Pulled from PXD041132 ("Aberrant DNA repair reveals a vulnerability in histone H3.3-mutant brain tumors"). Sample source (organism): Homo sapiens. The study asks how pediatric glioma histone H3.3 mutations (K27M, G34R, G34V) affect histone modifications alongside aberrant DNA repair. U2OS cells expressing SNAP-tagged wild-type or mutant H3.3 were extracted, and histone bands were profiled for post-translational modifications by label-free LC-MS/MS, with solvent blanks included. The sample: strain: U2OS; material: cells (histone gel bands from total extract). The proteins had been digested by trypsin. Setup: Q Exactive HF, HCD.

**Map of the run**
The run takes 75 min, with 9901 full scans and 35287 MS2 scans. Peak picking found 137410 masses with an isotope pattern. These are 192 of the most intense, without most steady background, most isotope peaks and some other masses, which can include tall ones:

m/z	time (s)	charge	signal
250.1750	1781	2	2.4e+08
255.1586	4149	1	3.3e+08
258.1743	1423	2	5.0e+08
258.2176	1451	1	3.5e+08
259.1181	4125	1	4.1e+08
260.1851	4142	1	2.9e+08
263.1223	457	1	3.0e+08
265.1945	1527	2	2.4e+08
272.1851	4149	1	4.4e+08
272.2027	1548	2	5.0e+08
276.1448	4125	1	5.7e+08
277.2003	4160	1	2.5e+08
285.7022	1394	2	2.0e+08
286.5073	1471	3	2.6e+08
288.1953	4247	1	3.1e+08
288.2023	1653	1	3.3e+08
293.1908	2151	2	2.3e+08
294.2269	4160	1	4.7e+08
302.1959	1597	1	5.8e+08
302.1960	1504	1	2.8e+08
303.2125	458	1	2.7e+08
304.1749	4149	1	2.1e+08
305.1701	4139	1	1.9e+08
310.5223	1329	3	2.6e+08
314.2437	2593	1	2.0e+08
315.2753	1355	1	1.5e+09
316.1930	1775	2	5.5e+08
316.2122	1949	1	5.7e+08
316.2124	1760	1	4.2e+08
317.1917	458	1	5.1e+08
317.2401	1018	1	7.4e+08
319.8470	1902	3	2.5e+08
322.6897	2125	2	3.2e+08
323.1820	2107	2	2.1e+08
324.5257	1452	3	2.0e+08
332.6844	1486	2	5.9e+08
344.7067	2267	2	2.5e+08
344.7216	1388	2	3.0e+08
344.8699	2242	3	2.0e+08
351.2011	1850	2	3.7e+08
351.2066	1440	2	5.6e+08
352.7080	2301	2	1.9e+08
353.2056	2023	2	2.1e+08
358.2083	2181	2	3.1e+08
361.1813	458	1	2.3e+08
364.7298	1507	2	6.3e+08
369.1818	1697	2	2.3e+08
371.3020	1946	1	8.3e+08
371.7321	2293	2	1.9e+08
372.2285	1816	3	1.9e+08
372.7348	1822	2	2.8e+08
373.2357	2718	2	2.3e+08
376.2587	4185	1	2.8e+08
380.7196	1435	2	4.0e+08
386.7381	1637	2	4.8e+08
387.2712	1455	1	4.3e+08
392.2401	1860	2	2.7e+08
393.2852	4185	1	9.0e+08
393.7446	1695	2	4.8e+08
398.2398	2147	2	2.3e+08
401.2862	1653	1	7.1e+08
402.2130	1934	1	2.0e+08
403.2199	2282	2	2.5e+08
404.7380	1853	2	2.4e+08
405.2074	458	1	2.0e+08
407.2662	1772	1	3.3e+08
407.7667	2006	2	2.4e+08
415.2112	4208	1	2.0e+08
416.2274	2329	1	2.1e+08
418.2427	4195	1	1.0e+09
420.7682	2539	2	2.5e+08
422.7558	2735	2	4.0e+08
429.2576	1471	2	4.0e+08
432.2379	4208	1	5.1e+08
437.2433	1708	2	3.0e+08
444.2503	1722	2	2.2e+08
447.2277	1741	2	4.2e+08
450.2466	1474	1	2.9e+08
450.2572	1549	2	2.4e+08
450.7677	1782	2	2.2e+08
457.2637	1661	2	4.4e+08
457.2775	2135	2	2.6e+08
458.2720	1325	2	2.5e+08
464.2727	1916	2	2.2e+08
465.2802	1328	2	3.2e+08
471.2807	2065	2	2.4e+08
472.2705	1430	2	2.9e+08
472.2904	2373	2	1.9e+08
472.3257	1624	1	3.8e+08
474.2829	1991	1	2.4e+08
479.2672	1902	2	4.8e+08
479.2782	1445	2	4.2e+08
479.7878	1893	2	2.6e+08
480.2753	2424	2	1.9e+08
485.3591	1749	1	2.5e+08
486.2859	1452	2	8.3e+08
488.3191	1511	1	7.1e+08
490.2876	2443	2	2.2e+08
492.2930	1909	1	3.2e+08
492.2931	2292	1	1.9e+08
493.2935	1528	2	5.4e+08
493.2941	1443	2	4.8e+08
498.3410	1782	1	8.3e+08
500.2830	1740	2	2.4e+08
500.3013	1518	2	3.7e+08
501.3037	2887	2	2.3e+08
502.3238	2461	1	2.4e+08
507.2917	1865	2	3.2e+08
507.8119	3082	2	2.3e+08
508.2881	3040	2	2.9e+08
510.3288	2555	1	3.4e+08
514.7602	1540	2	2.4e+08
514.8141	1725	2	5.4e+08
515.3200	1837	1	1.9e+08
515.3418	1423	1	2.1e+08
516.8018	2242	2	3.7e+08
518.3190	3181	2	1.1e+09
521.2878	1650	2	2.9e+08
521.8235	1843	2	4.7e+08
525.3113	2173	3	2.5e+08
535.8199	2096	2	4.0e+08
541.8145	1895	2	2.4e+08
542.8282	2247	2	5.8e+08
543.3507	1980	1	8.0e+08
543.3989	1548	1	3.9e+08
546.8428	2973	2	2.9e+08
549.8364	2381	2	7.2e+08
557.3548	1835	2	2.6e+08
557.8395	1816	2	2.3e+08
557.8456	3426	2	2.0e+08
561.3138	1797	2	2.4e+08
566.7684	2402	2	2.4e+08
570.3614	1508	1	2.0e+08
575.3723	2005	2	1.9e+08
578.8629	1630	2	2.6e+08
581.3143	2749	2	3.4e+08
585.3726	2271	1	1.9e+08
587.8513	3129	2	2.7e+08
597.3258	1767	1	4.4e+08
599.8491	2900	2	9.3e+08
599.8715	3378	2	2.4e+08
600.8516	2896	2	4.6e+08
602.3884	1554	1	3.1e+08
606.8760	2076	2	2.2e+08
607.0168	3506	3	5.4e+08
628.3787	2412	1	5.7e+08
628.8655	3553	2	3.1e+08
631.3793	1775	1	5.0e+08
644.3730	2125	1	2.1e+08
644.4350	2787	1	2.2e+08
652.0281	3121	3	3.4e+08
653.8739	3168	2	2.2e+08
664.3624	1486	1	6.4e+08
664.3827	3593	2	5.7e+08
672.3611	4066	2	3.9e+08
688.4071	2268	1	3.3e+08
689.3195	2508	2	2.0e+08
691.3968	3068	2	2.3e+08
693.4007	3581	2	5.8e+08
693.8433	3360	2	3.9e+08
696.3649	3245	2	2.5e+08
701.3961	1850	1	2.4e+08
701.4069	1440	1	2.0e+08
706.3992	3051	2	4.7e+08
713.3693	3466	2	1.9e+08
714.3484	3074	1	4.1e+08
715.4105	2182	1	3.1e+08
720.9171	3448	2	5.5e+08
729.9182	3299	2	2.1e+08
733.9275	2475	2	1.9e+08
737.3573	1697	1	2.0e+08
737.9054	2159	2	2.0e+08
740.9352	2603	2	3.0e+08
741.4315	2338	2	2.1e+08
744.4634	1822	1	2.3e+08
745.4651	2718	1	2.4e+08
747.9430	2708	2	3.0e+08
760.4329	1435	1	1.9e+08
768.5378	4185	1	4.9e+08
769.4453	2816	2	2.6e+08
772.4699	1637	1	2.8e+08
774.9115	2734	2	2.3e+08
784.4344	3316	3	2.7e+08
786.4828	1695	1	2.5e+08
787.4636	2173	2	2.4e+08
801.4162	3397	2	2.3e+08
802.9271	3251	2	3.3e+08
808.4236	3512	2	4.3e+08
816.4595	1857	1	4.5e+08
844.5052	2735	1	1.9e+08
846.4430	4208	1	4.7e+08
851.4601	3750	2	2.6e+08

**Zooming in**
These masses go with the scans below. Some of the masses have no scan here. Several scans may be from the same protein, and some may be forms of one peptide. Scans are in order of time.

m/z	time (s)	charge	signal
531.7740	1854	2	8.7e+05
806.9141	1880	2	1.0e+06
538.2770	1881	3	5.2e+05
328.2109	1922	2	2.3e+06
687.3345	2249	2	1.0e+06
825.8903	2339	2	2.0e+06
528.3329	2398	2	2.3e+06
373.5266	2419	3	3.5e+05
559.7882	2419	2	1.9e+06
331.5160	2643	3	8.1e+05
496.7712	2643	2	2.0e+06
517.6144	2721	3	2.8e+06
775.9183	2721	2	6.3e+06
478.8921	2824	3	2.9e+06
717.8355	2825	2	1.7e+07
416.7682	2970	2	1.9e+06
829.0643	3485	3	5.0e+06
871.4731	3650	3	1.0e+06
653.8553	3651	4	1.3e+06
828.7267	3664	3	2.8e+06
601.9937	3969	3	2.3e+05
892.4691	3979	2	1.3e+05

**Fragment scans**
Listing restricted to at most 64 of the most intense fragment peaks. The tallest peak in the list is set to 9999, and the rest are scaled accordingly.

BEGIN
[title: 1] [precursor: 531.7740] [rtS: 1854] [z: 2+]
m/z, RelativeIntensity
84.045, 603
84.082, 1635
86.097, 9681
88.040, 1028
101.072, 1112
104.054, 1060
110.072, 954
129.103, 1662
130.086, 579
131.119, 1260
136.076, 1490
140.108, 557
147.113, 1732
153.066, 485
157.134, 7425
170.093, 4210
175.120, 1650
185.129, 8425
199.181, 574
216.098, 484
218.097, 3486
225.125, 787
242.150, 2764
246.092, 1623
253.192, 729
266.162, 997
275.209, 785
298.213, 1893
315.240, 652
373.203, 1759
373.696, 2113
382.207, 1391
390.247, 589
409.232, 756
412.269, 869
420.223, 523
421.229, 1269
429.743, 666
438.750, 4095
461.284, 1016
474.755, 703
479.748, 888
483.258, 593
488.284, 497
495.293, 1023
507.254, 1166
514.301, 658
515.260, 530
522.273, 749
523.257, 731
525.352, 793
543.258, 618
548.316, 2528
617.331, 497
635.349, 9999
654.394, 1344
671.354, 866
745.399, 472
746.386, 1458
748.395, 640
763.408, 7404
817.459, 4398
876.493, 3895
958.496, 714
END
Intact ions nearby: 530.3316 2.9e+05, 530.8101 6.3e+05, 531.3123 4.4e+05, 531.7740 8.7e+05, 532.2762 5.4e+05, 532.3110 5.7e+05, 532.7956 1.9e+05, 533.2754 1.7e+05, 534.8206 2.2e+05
Putative peptide: NMYELHKK 99%
Marked peaks:
- 84.045: imm E-18
- 84.082: imm K-17
- 86.097: imm L/I
- 104.054: imm M
- 110.072: imm H
- 129.103: y1-18
- 130.086: y1-17
- 136.076: imm Y
- 147.113: y1
- 218.097: a2
- 246.092: b2
- 275.209: y2
- 409.232: y6^2
- 412.269: y3
- 474.755: y7^2
- 523.257: p-17^2
- 525.352: y4
- 543.258: int(YELH)
- 654.394: y5
- 817.459: y6
Likely also present: ALLQSSASRK (2+), giving b2 185.129, b3 298.213, y3 390.247, y4 461.284, y5 548.316, y6 635.349, y7 763.408, y8 876.493

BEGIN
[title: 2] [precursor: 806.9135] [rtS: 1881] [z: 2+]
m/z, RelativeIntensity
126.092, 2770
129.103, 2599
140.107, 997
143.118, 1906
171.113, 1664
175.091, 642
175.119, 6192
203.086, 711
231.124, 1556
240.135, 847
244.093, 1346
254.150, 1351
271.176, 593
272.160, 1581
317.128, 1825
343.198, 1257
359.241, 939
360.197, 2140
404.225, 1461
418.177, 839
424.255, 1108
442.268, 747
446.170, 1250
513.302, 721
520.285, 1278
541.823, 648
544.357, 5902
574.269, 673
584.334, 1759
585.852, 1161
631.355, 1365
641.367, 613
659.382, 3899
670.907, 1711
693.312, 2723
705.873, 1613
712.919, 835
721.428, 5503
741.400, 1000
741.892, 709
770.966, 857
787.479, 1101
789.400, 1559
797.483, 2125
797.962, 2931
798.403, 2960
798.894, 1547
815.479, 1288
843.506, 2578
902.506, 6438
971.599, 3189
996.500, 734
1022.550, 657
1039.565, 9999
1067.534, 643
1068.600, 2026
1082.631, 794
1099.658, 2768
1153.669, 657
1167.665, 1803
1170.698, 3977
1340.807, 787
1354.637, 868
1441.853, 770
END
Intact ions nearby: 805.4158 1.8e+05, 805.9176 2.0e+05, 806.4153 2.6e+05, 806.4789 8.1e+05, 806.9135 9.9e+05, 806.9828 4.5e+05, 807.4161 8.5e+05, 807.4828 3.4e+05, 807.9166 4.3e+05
Putative peptide: MANEKHSK(prop)NITQR 90%
Marked peaks:
- 175.091: a2
- 175.119: y1
- 203.086: b2
- 317.128: b3
- 343.198: int(ITQ)
- 404.225: y3
- 418.177: a4
- 446.170: b4
- 513.302: int(K(prop)NIT)
- 520.285: y8^2
- 574.269: b5
- 584.334: y9^2
- 631.355: y5
- 693.312: b6-18
- 705.873: y11^2
- 741.400: y12^2
- 798.403: p-17^2
- 815.479: y6
- 902.506: y7
- 1022.550: y8-17
- 1039.565: y8
- 1167.665: y9

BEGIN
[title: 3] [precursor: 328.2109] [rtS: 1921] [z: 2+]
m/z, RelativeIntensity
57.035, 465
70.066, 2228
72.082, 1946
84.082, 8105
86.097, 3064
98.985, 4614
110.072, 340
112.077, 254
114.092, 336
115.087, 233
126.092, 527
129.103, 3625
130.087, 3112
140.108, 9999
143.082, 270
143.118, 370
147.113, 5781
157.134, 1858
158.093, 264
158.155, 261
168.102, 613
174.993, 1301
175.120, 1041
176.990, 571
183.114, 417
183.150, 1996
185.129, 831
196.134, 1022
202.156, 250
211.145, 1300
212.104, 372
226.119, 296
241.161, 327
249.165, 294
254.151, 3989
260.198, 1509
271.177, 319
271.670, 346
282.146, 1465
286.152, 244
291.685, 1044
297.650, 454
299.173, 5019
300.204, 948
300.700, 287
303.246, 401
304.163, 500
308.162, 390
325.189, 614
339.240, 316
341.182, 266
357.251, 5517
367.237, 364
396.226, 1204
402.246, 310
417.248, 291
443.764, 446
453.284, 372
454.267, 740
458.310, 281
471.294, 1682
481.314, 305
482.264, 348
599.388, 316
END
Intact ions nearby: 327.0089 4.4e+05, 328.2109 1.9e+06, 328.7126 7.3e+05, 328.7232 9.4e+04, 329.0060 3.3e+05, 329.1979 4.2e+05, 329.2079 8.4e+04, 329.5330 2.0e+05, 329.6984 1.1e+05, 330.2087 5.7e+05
Putative peptide: unidentified

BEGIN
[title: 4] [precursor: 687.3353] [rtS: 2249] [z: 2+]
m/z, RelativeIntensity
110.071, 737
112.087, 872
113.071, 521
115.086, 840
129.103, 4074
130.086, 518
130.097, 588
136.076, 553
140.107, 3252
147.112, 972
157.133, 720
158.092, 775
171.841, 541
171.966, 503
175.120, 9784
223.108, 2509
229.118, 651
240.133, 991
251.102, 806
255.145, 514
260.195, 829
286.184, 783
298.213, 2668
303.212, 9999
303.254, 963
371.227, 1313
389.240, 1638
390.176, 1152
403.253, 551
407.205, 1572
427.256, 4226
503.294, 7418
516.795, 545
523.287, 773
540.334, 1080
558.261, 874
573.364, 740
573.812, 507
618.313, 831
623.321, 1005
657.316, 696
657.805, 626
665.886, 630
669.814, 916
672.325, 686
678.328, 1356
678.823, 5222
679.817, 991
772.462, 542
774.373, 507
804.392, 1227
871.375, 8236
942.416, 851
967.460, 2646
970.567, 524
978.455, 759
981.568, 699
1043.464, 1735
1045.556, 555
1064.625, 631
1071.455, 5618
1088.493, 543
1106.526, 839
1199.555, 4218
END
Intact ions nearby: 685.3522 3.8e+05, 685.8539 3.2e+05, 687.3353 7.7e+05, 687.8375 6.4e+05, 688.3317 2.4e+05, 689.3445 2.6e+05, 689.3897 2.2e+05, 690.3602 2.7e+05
Putative peptide: SYRYWDAEKR 99%
Marked peaks:
- 112.087: imm R-17
- 136.076: imm Y
- 158.092: y1-17
- 175.120: y1
- 223.108: a2
- 251.102: b2
- 286.184: y2-17
- 303.212: y2
- 390.176: b3-17
- 407.205: b3
- 503.294: y4
- 618.313: y5
- 678.328: p-18^2
- 678.823: p-17^2
- 804.392: y6
- 871.375: b6
- 942.416: b7
- 967.460: y7
- 1043.464: a8
- 1071.455: b8
- 1106.526: y8-17
- 1199.555: b9

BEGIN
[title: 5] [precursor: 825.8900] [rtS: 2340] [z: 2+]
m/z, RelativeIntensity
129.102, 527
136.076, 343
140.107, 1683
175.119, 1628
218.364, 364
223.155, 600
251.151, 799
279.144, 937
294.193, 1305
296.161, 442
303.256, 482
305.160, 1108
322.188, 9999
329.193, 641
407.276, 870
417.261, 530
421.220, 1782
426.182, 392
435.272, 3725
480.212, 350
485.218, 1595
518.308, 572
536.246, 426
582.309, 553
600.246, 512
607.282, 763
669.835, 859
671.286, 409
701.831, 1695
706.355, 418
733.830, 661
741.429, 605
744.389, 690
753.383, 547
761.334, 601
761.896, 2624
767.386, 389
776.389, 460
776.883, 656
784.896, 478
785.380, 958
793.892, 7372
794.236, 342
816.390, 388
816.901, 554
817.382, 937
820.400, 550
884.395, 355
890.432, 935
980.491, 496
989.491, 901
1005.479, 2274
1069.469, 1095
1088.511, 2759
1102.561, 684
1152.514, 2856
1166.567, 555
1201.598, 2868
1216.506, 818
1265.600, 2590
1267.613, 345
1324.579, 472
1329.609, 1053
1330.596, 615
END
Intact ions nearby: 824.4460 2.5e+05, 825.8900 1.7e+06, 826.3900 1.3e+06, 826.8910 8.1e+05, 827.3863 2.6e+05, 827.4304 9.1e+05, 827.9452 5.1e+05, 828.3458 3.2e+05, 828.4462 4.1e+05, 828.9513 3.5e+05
Putative peptide: unknown

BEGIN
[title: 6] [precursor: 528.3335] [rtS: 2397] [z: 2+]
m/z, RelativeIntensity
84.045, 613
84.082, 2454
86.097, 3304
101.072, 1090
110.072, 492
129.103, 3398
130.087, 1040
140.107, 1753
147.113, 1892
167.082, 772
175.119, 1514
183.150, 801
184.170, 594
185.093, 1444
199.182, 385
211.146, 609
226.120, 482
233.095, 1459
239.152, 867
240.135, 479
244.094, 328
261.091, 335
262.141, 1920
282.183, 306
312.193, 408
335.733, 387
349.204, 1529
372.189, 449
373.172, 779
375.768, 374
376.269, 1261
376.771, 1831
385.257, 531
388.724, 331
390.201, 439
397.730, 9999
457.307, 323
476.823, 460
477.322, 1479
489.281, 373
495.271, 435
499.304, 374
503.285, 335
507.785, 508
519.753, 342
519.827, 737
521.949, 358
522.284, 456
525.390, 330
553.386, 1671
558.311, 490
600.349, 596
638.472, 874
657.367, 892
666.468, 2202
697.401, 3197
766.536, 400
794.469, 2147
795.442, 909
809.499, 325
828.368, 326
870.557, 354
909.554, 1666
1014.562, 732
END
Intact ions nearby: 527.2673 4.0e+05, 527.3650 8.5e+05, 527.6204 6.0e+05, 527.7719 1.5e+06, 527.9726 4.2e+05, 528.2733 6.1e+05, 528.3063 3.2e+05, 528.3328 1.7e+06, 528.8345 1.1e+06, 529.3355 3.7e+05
Putative peptide: K(prop)RLVIQDK 85%; or anything else 15%
Marked peaks:
- 84.045: imm Q-17
- 84.082: imm K-17
- 86.097: imm L/I
- 101.072: imm Q
- 129.103: y1-18
- 130.087: y1-17
- 147.113: y1
- 262.141: y2
- 372.189: y3-18
- 373.172: y3-17
- 390.201: y3
- 503.285: y4
- 525.390: a4
- 553.386: b4
- 638.472: a5
- 666.468: b5
- 909.554: b7

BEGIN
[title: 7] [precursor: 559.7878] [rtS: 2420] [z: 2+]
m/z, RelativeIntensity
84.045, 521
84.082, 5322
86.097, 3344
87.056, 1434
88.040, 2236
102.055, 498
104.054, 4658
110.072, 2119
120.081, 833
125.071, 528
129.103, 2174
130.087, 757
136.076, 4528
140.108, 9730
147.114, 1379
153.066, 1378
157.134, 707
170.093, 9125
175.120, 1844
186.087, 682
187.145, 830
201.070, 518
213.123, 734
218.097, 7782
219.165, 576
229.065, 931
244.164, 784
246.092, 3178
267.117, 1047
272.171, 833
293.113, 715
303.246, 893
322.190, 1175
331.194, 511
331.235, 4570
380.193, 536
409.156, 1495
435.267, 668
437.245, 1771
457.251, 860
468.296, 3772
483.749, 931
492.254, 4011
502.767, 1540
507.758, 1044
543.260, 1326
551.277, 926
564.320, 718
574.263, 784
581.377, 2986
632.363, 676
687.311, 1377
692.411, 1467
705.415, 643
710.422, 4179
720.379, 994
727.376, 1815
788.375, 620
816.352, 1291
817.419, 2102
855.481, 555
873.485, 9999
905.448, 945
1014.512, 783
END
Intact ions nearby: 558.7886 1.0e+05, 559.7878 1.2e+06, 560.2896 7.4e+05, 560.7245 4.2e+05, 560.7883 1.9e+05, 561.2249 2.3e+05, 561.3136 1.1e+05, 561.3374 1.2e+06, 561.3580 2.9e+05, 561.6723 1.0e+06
Against scan 1, this peptide measures about 56.03 Da heavier. Recurring here: that scan's b2 and y1. Shifted by that mass: scan 1's y2 to 331.235, y3 to 468.296, y4 to 581.377, y5 to 710.422, y6 to 873.485.
Putative peptide: NMYELHK(prop)K 90%
Marked peaks:
- 84.045: imm E-18
- 84.082: imm K-17
- 86.097: imm L/I
- 87.056: a1
- 102.055: imm E
- 104.054: imm M
- 110.072: imm H
- 129.103: y1-18
- 130.087: y1-17
- 136.076: imm Y
- 147.114: y1
- 218.097: a2
- 229.065: b2-17
- 246.092: b2
- 293.113: int(YE)
- 322.190: int(HK(prop))
- 331.235: y2
- 380.193: int(ELH)
- 409.156: b3
- 437.245: y6^2
- 468.296: y3
- 502.767: y7^2
- 543.260: int(YELH)
- 551.277: p-17^2
- 564.320: int(ELHK(prop))
- 581.377: y4
- 692.411: y5-18
- 710.422: y5
- 855.481: y6-18
- 873.485: y6

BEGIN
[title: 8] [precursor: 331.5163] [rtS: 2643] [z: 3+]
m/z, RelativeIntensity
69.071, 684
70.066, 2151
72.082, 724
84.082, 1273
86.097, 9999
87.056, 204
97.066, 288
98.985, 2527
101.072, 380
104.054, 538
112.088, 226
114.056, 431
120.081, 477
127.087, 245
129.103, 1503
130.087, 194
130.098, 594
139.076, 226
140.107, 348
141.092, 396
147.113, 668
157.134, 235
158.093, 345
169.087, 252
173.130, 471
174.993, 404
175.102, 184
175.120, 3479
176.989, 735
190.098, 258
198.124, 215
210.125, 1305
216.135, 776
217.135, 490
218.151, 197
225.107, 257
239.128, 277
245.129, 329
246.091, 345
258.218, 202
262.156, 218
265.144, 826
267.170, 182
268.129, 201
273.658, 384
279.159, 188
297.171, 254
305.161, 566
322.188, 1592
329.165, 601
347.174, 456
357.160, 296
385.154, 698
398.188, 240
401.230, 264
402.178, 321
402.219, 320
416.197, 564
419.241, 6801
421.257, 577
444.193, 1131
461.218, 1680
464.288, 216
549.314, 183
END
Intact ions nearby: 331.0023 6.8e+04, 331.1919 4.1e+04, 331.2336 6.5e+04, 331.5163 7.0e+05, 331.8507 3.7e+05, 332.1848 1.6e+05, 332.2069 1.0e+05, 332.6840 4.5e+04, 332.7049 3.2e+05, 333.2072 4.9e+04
Putative peptide: SKMNIPFR 99%
Marked peaks:
- 70.066: imm P
- 84.082: imm K-17
- 86.097: imm L/I
- 87.056: imm N
- 104.054: imm M
- 112.088: imm R-17
- 120.081: imm F
- 158.093: y1-17
- 175.120: y1
- 198.124: b2-18
- 210.125: y3^2
- 216.135: b2
- 217.135: int(PF-28)
- 245.129: int(PF)
- 246.091: int(MN)
- 305.161: y2-17
- 322.188: y2
- 329.165: b3-18
- 347.174: b3
- 401.230: y3-18
- 402.219: y3-17
- 419.241: y3
- 444.193: b4-17
- 461.218: b4

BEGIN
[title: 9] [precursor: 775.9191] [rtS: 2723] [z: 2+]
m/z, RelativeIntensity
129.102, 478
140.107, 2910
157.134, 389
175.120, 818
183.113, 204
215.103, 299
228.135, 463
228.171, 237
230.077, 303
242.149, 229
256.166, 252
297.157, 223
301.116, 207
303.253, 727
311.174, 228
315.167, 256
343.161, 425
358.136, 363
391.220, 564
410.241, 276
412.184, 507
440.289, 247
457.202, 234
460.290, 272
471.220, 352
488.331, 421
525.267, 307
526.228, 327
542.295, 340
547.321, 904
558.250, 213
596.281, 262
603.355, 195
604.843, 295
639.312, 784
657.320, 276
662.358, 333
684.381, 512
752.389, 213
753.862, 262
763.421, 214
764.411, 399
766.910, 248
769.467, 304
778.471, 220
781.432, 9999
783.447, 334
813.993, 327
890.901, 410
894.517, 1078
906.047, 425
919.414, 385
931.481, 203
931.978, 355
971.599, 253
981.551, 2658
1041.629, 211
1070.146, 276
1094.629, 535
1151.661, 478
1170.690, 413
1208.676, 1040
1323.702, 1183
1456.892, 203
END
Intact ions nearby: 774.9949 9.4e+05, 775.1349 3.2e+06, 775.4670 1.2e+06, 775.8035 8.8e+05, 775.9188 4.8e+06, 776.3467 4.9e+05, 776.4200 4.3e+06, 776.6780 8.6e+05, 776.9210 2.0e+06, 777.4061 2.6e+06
Putative peptide: GAVDGGLSIPHSTK(prop)R 90%
Marked peaks:
- 175.120: y1
- 215.103: int(VD)
- 228.135: b3
- 230.077: int(DGG)
- 315.167: a4
- 343.161: b4
- 457.202: b6
- 460.290: y3
- 547.321: y4
- 604.843: y11^2
- 639.312: b8-18
- 657.320: b8
- 662.358: y12^2
- 684.381: y5
- 752.389: b9-18
- 763.421: y6-18
- 764.411: y6-17
- 766.910: p-18^2
- 781.432: y6
- 894.517: y7
- 981.551: y8
- 1094.629: y9
- 1151.661: y10
- 1208.676: y11
- 1323.702: y12

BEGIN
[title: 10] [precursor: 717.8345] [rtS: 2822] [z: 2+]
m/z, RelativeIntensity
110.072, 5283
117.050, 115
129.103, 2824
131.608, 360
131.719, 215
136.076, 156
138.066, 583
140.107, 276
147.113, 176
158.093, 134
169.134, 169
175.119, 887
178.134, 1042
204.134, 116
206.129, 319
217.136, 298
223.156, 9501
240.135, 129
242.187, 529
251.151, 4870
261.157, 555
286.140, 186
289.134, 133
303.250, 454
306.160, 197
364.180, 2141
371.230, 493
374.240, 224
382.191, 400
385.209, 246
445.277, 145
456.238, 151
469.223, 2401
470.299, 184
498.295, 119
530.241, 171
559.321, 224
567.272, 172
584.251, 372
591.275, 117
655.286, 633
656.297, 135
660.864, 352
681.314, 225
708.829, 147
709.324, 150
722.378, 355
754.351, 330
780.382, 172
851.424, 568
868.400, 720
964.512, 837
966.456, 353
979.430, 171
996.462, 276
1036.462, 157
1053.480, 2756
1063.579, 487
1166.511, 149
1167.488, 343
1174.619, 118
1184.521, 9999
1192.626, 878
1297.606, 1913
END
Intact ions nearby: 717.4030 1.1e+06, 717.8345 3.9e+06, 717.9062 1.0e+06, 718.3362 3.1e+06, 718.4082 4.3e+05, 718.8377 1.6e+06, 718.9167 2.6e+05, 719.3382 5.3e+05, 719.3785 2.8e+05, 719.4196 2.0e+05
Putative peptide: HIMGQNVADYMR 99%
Marked peaks:
- 110.072: imm H
- 136.076: imm Y
- 158.093: y1-17
- 175.119: y1
- 223.156: a2
- 251.151: b2
- 286.140: int(VAD)
- 289.134: y2-17
- 306.160: y2
- 364.180: b3-18
- 382.191: b3
- 469.223: y3
- 567.272: b5
- 584.251: y4
- 655.286: y5
- 681.314: b6
- 708.829: p-18^2
- 709.324: p-17^2
- 754.351: y6
- 780.382: b7
- 851.424: b8
- 868.400: y7
- 966.456: b9
- 979.430: y8-17
- 996.462: y8
- 1036.462: y9-17
- 1053.480: y9
- 1166.511: y10-18
- 1167.488: y10-17
- 1184.521: y10
- 1297.606: y11

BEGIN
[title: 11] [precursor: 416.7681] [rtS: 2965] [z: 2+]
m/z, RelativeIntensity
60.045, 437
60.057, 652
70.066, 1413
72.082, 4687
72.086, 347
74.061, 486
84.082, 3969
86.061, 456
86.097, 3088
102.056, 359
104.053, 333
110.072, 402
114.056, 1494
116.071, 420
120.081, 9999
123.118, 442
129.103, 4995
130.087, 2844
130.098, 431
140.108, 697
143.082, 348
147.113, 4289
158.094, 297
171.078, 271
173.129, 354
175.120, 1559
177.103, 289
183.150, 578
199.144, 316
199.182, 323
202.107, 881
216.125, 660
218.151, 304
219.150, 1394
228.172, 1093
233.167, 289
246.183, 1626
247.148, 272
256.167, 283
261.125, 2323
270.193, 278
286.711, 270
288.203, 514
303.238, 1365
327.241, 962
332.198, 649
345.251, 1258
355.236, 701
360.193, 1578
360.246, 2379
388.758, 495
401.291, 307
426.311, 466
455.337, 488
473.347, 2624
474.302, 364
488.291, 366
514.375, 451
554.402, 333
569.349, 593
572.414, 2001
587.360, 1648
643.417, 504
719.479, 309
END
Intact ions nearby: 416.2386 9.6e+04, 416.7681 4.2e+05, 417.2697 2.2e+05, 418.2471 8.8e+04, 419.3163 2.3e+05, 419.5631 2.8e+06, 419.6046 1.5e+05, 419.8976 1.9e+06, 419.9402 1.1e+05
Putative peptide: unknown

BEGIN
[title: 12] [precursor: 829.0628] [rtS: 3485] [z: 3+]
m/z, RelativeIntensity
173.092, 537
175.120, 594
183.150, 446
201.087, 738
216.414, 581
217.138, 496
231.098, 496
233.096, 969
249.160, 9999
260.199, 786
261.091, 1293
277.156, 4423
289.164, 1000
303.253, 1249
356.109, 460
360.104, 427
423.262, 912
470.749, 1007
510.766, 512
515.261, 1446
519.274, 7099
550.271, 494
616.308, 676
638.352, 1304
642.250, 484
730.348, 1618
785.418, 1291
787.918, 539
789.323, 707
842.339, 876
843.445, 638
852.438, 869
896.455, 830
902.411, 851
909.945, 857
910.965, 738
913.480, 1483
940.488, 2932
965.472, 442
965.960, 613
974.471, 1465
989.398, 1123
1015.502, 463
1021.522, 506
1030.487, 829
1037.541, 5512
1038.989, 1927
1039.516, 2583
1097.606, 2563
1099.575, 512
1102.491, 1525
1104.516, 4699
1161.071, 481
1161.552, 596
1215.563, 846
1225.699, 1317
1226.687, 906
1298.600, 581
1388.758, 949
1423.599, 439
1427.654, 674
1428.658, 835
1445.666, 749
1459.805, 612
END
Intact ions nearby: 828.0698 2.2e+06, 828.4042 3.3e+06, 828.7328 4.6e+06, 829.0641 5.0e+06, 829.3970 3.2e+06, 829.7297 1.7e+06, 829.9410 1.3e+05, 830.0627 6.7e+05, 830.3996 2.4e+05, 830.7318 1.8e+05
Putative peptide: YLMEEDEDAYKK(prop)QFSQYIK via the M+1 peak 90%
Marked peaks:
- 233.096: int(ME-28)
- 249.160: a2
- 260.199: y2
- 261.091: int(ME)
- 277.156: b2
- 360.104: int(DED)
- 423.262: y3
- 638.352: y5
- 785.418: y6
- 787.918: y12^2
- 843.445: y13-18^2
- 852.438: y13^2
- 896.455: y7-17
- 909.945: y14^2
- 913.480: y7
- 965.472: y15-18^2
- 965.960: y15-17^2
- 974.471: y15^2
- 1030.487: y16-17^2
- 1038.989: y16^2
- 1097.606: y8
- 1104.516: y17^2
- 1161.071: y18^2
- 1225.699: y9
- 1388.758: y10
- 1459.805: y11

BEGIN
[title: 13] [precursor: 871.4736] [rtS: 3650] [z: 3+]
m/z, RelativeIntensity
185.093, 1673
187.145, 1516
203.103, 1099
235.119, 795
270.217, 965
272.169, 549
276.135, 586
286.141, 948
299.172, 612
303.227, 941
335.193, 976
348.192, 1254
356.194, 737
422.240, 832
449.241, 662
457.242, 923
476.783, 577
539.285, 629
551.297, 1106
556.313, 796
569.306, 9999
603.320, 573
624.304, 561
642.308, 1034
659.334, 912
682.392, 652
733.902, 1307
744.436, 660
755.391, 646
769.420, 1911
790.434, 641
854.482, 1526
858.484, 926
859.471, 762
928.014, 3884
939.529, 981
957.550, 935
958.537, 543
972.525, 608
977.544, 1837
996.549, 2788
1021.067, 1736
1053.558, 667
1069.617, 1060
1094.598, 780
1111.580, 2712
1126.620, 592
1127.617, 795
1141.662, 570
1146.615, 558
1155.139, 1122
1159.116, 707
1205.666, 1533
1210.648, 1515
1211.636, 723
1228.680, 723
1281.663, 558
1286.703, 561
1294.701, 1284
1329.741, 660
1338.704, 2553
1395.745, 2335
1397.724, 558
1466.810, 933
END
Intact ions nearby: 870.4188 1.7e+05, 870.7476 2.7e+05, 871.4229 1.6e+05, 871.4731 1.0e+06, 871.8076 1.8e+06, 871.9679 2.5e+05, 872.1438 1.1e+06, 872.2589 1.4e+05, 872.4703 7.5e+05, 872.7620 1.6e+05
Putative peptide: TTTGNK(prop)VFGALKGAVDGGLSIPHSTK 90%
Marked peaks:
- 185.093: b2-18
- 203.103: b2
- 235.119: int(PH)
- 276.135: int(FGA)
- 286.141: b3-18
- 299.172: int(NK(prop))
- 335.193: y3
- 356.194: int(GNK(prop))
- 457.242: int(TGNK(prop))
- 551.297: y5-18
- 569.306: y5
- 642.308: b6-17
- 659.334: b6
- 682.392: y6
- 733.902: y15^2
- 769.420: y7
- 790.434: y16^2
- 854.482: y18^2
- 928.014: y19^2
- 939.529: y9
- 977.544: y20^2
- 996.549: y10
- 1069.617: y21^2
- 1111.580: y11
- 1126.620: y22^2
- 1146.615: b11
- 1155.139: y23^2
- 1205.666: y24^2
- 1210.648: y12
- 1281.663: y13
- 1338.704: y14
- 1466.810: y15

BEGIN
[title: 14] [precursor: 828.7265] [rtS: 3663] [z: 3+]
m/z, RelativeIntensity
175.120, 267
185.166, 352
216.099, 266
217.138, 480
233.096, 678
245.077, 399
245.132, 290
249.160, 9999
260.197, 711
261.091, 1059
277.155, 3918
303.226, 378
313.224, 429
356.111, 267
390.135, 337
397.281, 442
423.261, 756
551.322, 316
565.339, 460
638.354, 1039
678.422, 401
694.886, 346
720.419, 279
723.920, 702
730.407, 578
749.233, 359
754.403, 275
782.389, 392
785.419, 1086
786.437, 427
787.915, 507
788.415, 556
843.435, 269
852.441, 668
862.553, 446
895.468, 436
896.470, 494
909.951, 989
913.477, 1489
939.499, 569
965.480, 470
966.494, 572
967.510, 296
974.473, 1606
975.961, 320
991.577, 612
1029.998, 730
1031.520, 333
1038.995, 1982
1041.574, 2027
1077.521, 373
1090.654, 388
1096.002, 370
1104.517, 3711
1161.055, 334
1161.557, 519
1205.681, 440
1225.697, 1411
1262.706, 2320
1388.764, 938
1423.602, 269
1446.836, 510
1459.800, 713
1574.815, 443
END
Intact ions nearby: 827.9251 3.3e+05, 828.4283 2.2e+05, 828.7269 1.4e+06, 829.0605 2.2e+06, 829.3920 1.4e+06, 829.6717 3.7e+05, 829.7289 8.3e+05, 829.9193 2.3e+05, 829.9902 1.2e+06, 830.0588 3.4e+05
Putative peptide: YLMEEDEDAYK(prop)KQFSQYIK 90%
Marked peaks:
- 216.099: int(SQ)
- 217.138: int(LM-28)
- 233.096: int(ME-28)
- 245.077: int(ED)
- 245.132: int(LM)
- 249.160: a2
- 260.197: y2
- 261.091: int(ME)
- 277.155: b2
- 313.224: int(K(prop)K)
- 390.135: int(MEE)
- 423.261: y3
- 551.322: y4
- 638.354: y5
- 694.886: y10^2
- 730.407: y11^2
- 785.419: y6
- 787.915: y12^2
- 788.415: y12^2 iso1
- 843.435: y13-18^2
- 852.441: y13^2
- 895.468: y7-18
- 896.470: y7-18 iso1
- 909.951: y14^2
- 913.477: y7
- 965.480: y15-18^2
- 974.473: y15^2
- 1029.998: y16-18^2
- 1038.995: y16^2
- 1041.574: y8
- 1096.002: y17-17^2
- 1104.517: y17^2
- 1161.055: y18^2
- 1161.557: y18^2 iso1
- 1225.697: y9
- 1388.764: y10
- 1459.800: y11
- 1574.815: y12

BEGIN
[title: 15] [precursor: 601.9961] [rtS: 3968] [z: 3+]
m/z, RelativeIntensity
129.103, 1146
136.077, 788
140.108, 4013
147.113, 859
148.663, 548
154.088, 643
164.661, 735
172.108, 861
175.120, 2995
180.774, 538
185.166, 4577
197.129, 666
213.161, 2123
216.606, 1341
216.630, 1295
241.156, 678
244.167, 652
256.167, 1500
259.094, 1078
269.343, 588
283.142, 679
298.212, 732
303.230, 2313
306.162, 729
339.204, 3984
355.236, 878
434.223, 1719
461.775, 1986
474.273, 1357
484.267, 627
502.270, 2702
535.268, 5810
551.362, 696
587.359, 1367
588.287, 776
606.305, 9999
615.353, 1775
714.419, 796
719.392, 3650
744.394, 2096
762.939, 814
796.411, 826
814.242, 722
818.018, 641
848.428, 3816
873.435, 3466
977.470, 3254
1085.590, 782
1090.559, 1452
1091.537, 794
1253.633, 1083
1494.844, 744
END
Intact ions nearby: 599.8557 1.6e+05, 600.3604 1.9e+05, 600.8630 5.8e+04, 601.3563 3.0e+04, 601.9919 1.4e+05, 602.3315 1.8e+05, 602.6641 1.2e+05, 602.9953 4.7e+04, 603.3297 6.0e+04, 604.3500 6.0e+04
Putative peptide: VLPGK(prop)YLEEIATQMR 90%
Marked peaks:
- 136.077: imm Y
- 175.120: y1
- 185.166: a2
- 213.161: b2
- 259.094: int(EE)
- 306.162: y2
- 339.204: int(PGK(prop))
- 434.223: y3
- 502.270: int(PGK(prop)Y)
- 535.268: y4
- 551.362: b5
- 588.287: y5-18
- 606.305: y5
- 615.353: int(PGK(prop)YL)
- 714.419: b6
- 719.392: y6
- 744.394: int(PGK(prop)YLE)
- 796.411: y13^2
- 848.428: y7
- 977.470: y8
- 1085.590: b9
- 1090.559: y9
- 1253.633: y10

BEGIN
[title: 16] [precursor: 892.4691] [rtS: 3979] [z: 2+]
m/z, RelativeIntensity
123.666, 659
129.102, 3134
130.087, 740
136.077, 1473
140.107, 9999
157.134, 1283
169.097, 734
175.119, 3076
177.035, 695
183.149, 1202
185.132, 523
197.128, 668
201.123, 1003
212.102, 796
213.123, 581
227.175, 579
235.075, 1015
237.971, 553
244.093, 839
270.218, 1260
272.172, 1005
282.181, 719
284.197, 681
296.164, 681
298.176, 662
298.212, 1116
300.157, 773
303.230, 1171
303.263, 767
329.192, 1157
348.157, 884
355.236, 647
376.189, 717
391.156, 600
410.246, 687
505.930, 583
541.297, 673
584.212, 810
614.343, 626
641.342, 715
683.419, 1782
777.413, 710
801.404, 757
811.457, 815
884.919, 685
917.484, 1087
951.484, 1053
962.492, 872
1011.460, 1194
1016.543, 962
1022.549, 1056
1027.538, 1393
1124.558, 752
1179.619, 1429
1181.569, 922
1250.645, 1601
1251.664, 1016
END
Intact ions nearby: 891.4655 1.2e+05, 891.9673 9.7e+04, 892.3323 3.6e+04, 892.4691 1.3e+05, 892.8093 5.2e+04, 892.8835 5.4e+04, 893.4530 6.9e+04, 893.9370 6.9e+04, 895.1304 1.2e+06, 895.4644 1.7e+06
Putative peptide: M(ox)SIK(prop)AYVSTLMGVPGR via the M+2 peak 90%
Marked peaks:
- 136.077: imm Y
- 175.119: y1
- 235.075: b2
- 329.192: y3
- 348.157: b3
- 917.484: y9
- 1016.543: y10
- 1179.619: y11
- 1250.645: y12

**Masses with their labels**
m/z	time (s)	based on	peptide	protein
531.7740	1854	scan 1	NMYELHKK	EIF3F
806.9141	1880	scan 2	MANEKHSK(prop)NITQR	SERP1 (or a close relative)
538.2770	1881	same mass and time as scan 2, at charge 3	MANEKHSK(prop)NITQR	SERP1 (or a close relative)
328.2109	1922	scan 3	unlabelled	-
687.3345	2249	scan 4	SYRYWDAEKR	GOT1
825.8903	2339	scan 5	unlabelled	-
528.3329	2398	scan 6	K(prop)RLVIQDK	RPL5
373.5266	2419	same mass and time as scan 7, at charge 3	NMYELHK(prop)K	EIF3F
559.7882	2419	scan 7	NMYELHK(prop)K	EIF3F
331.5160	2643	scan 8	SKMNIPFR	PSAT1
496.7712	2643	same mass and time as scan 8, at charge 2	SKMNIPFR	PSAT1
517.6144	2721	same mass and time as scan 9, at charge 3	GAVDGGLSIPHSTK(prop)R	RPL5
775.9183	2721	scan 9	GAVDGGLSIPHSTK(prop)R	RPL5
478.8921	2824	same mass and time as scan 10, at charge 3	HIMGQNVADYMR	RPL5
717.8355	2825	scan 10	HIMGQNVADYMR	RPL5
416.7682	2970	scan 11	unlabelled	-
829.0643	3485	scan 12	YLMEEDEDAYKK(prop)QFSQYIK via the M+1 peak	RPL5
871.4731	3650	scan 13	TTTGNK(prop)VFGALKGAVDGGLSIPHSTK	RPL5
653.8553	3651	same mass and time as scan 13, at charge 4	TTTGNK(prop)VFGALKGAVDGGLSIPHSTK	RPL5
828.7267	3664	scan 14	YLMEEDEDAYK(prop)KQFSQYIK	RPL5
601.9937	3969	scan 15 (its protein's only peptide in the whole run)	VLPGK(prop)YLEEIATQMR	PFKP (rests on one peptide)
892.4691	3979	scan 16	M(ox)SIK(prop)AYVSTLMGVPGR via the M+2 peak	EIF3F

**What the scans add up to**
- Scans 1, 7 and 16: 2 peptides of Eukaryotic translation initiation factor 3 subunit F (EIF3F, O00303). These scans cover residues 155-162 and 211-226 of its 357 residues.
- Scans 6, 9, 10, 12, 13 and 14: 5 peptides of Large ribosomal subunit protein uL18 (RPL5, P46777). These scans cover residues 34-41, 153-179 and 198-228 of its 297 residues.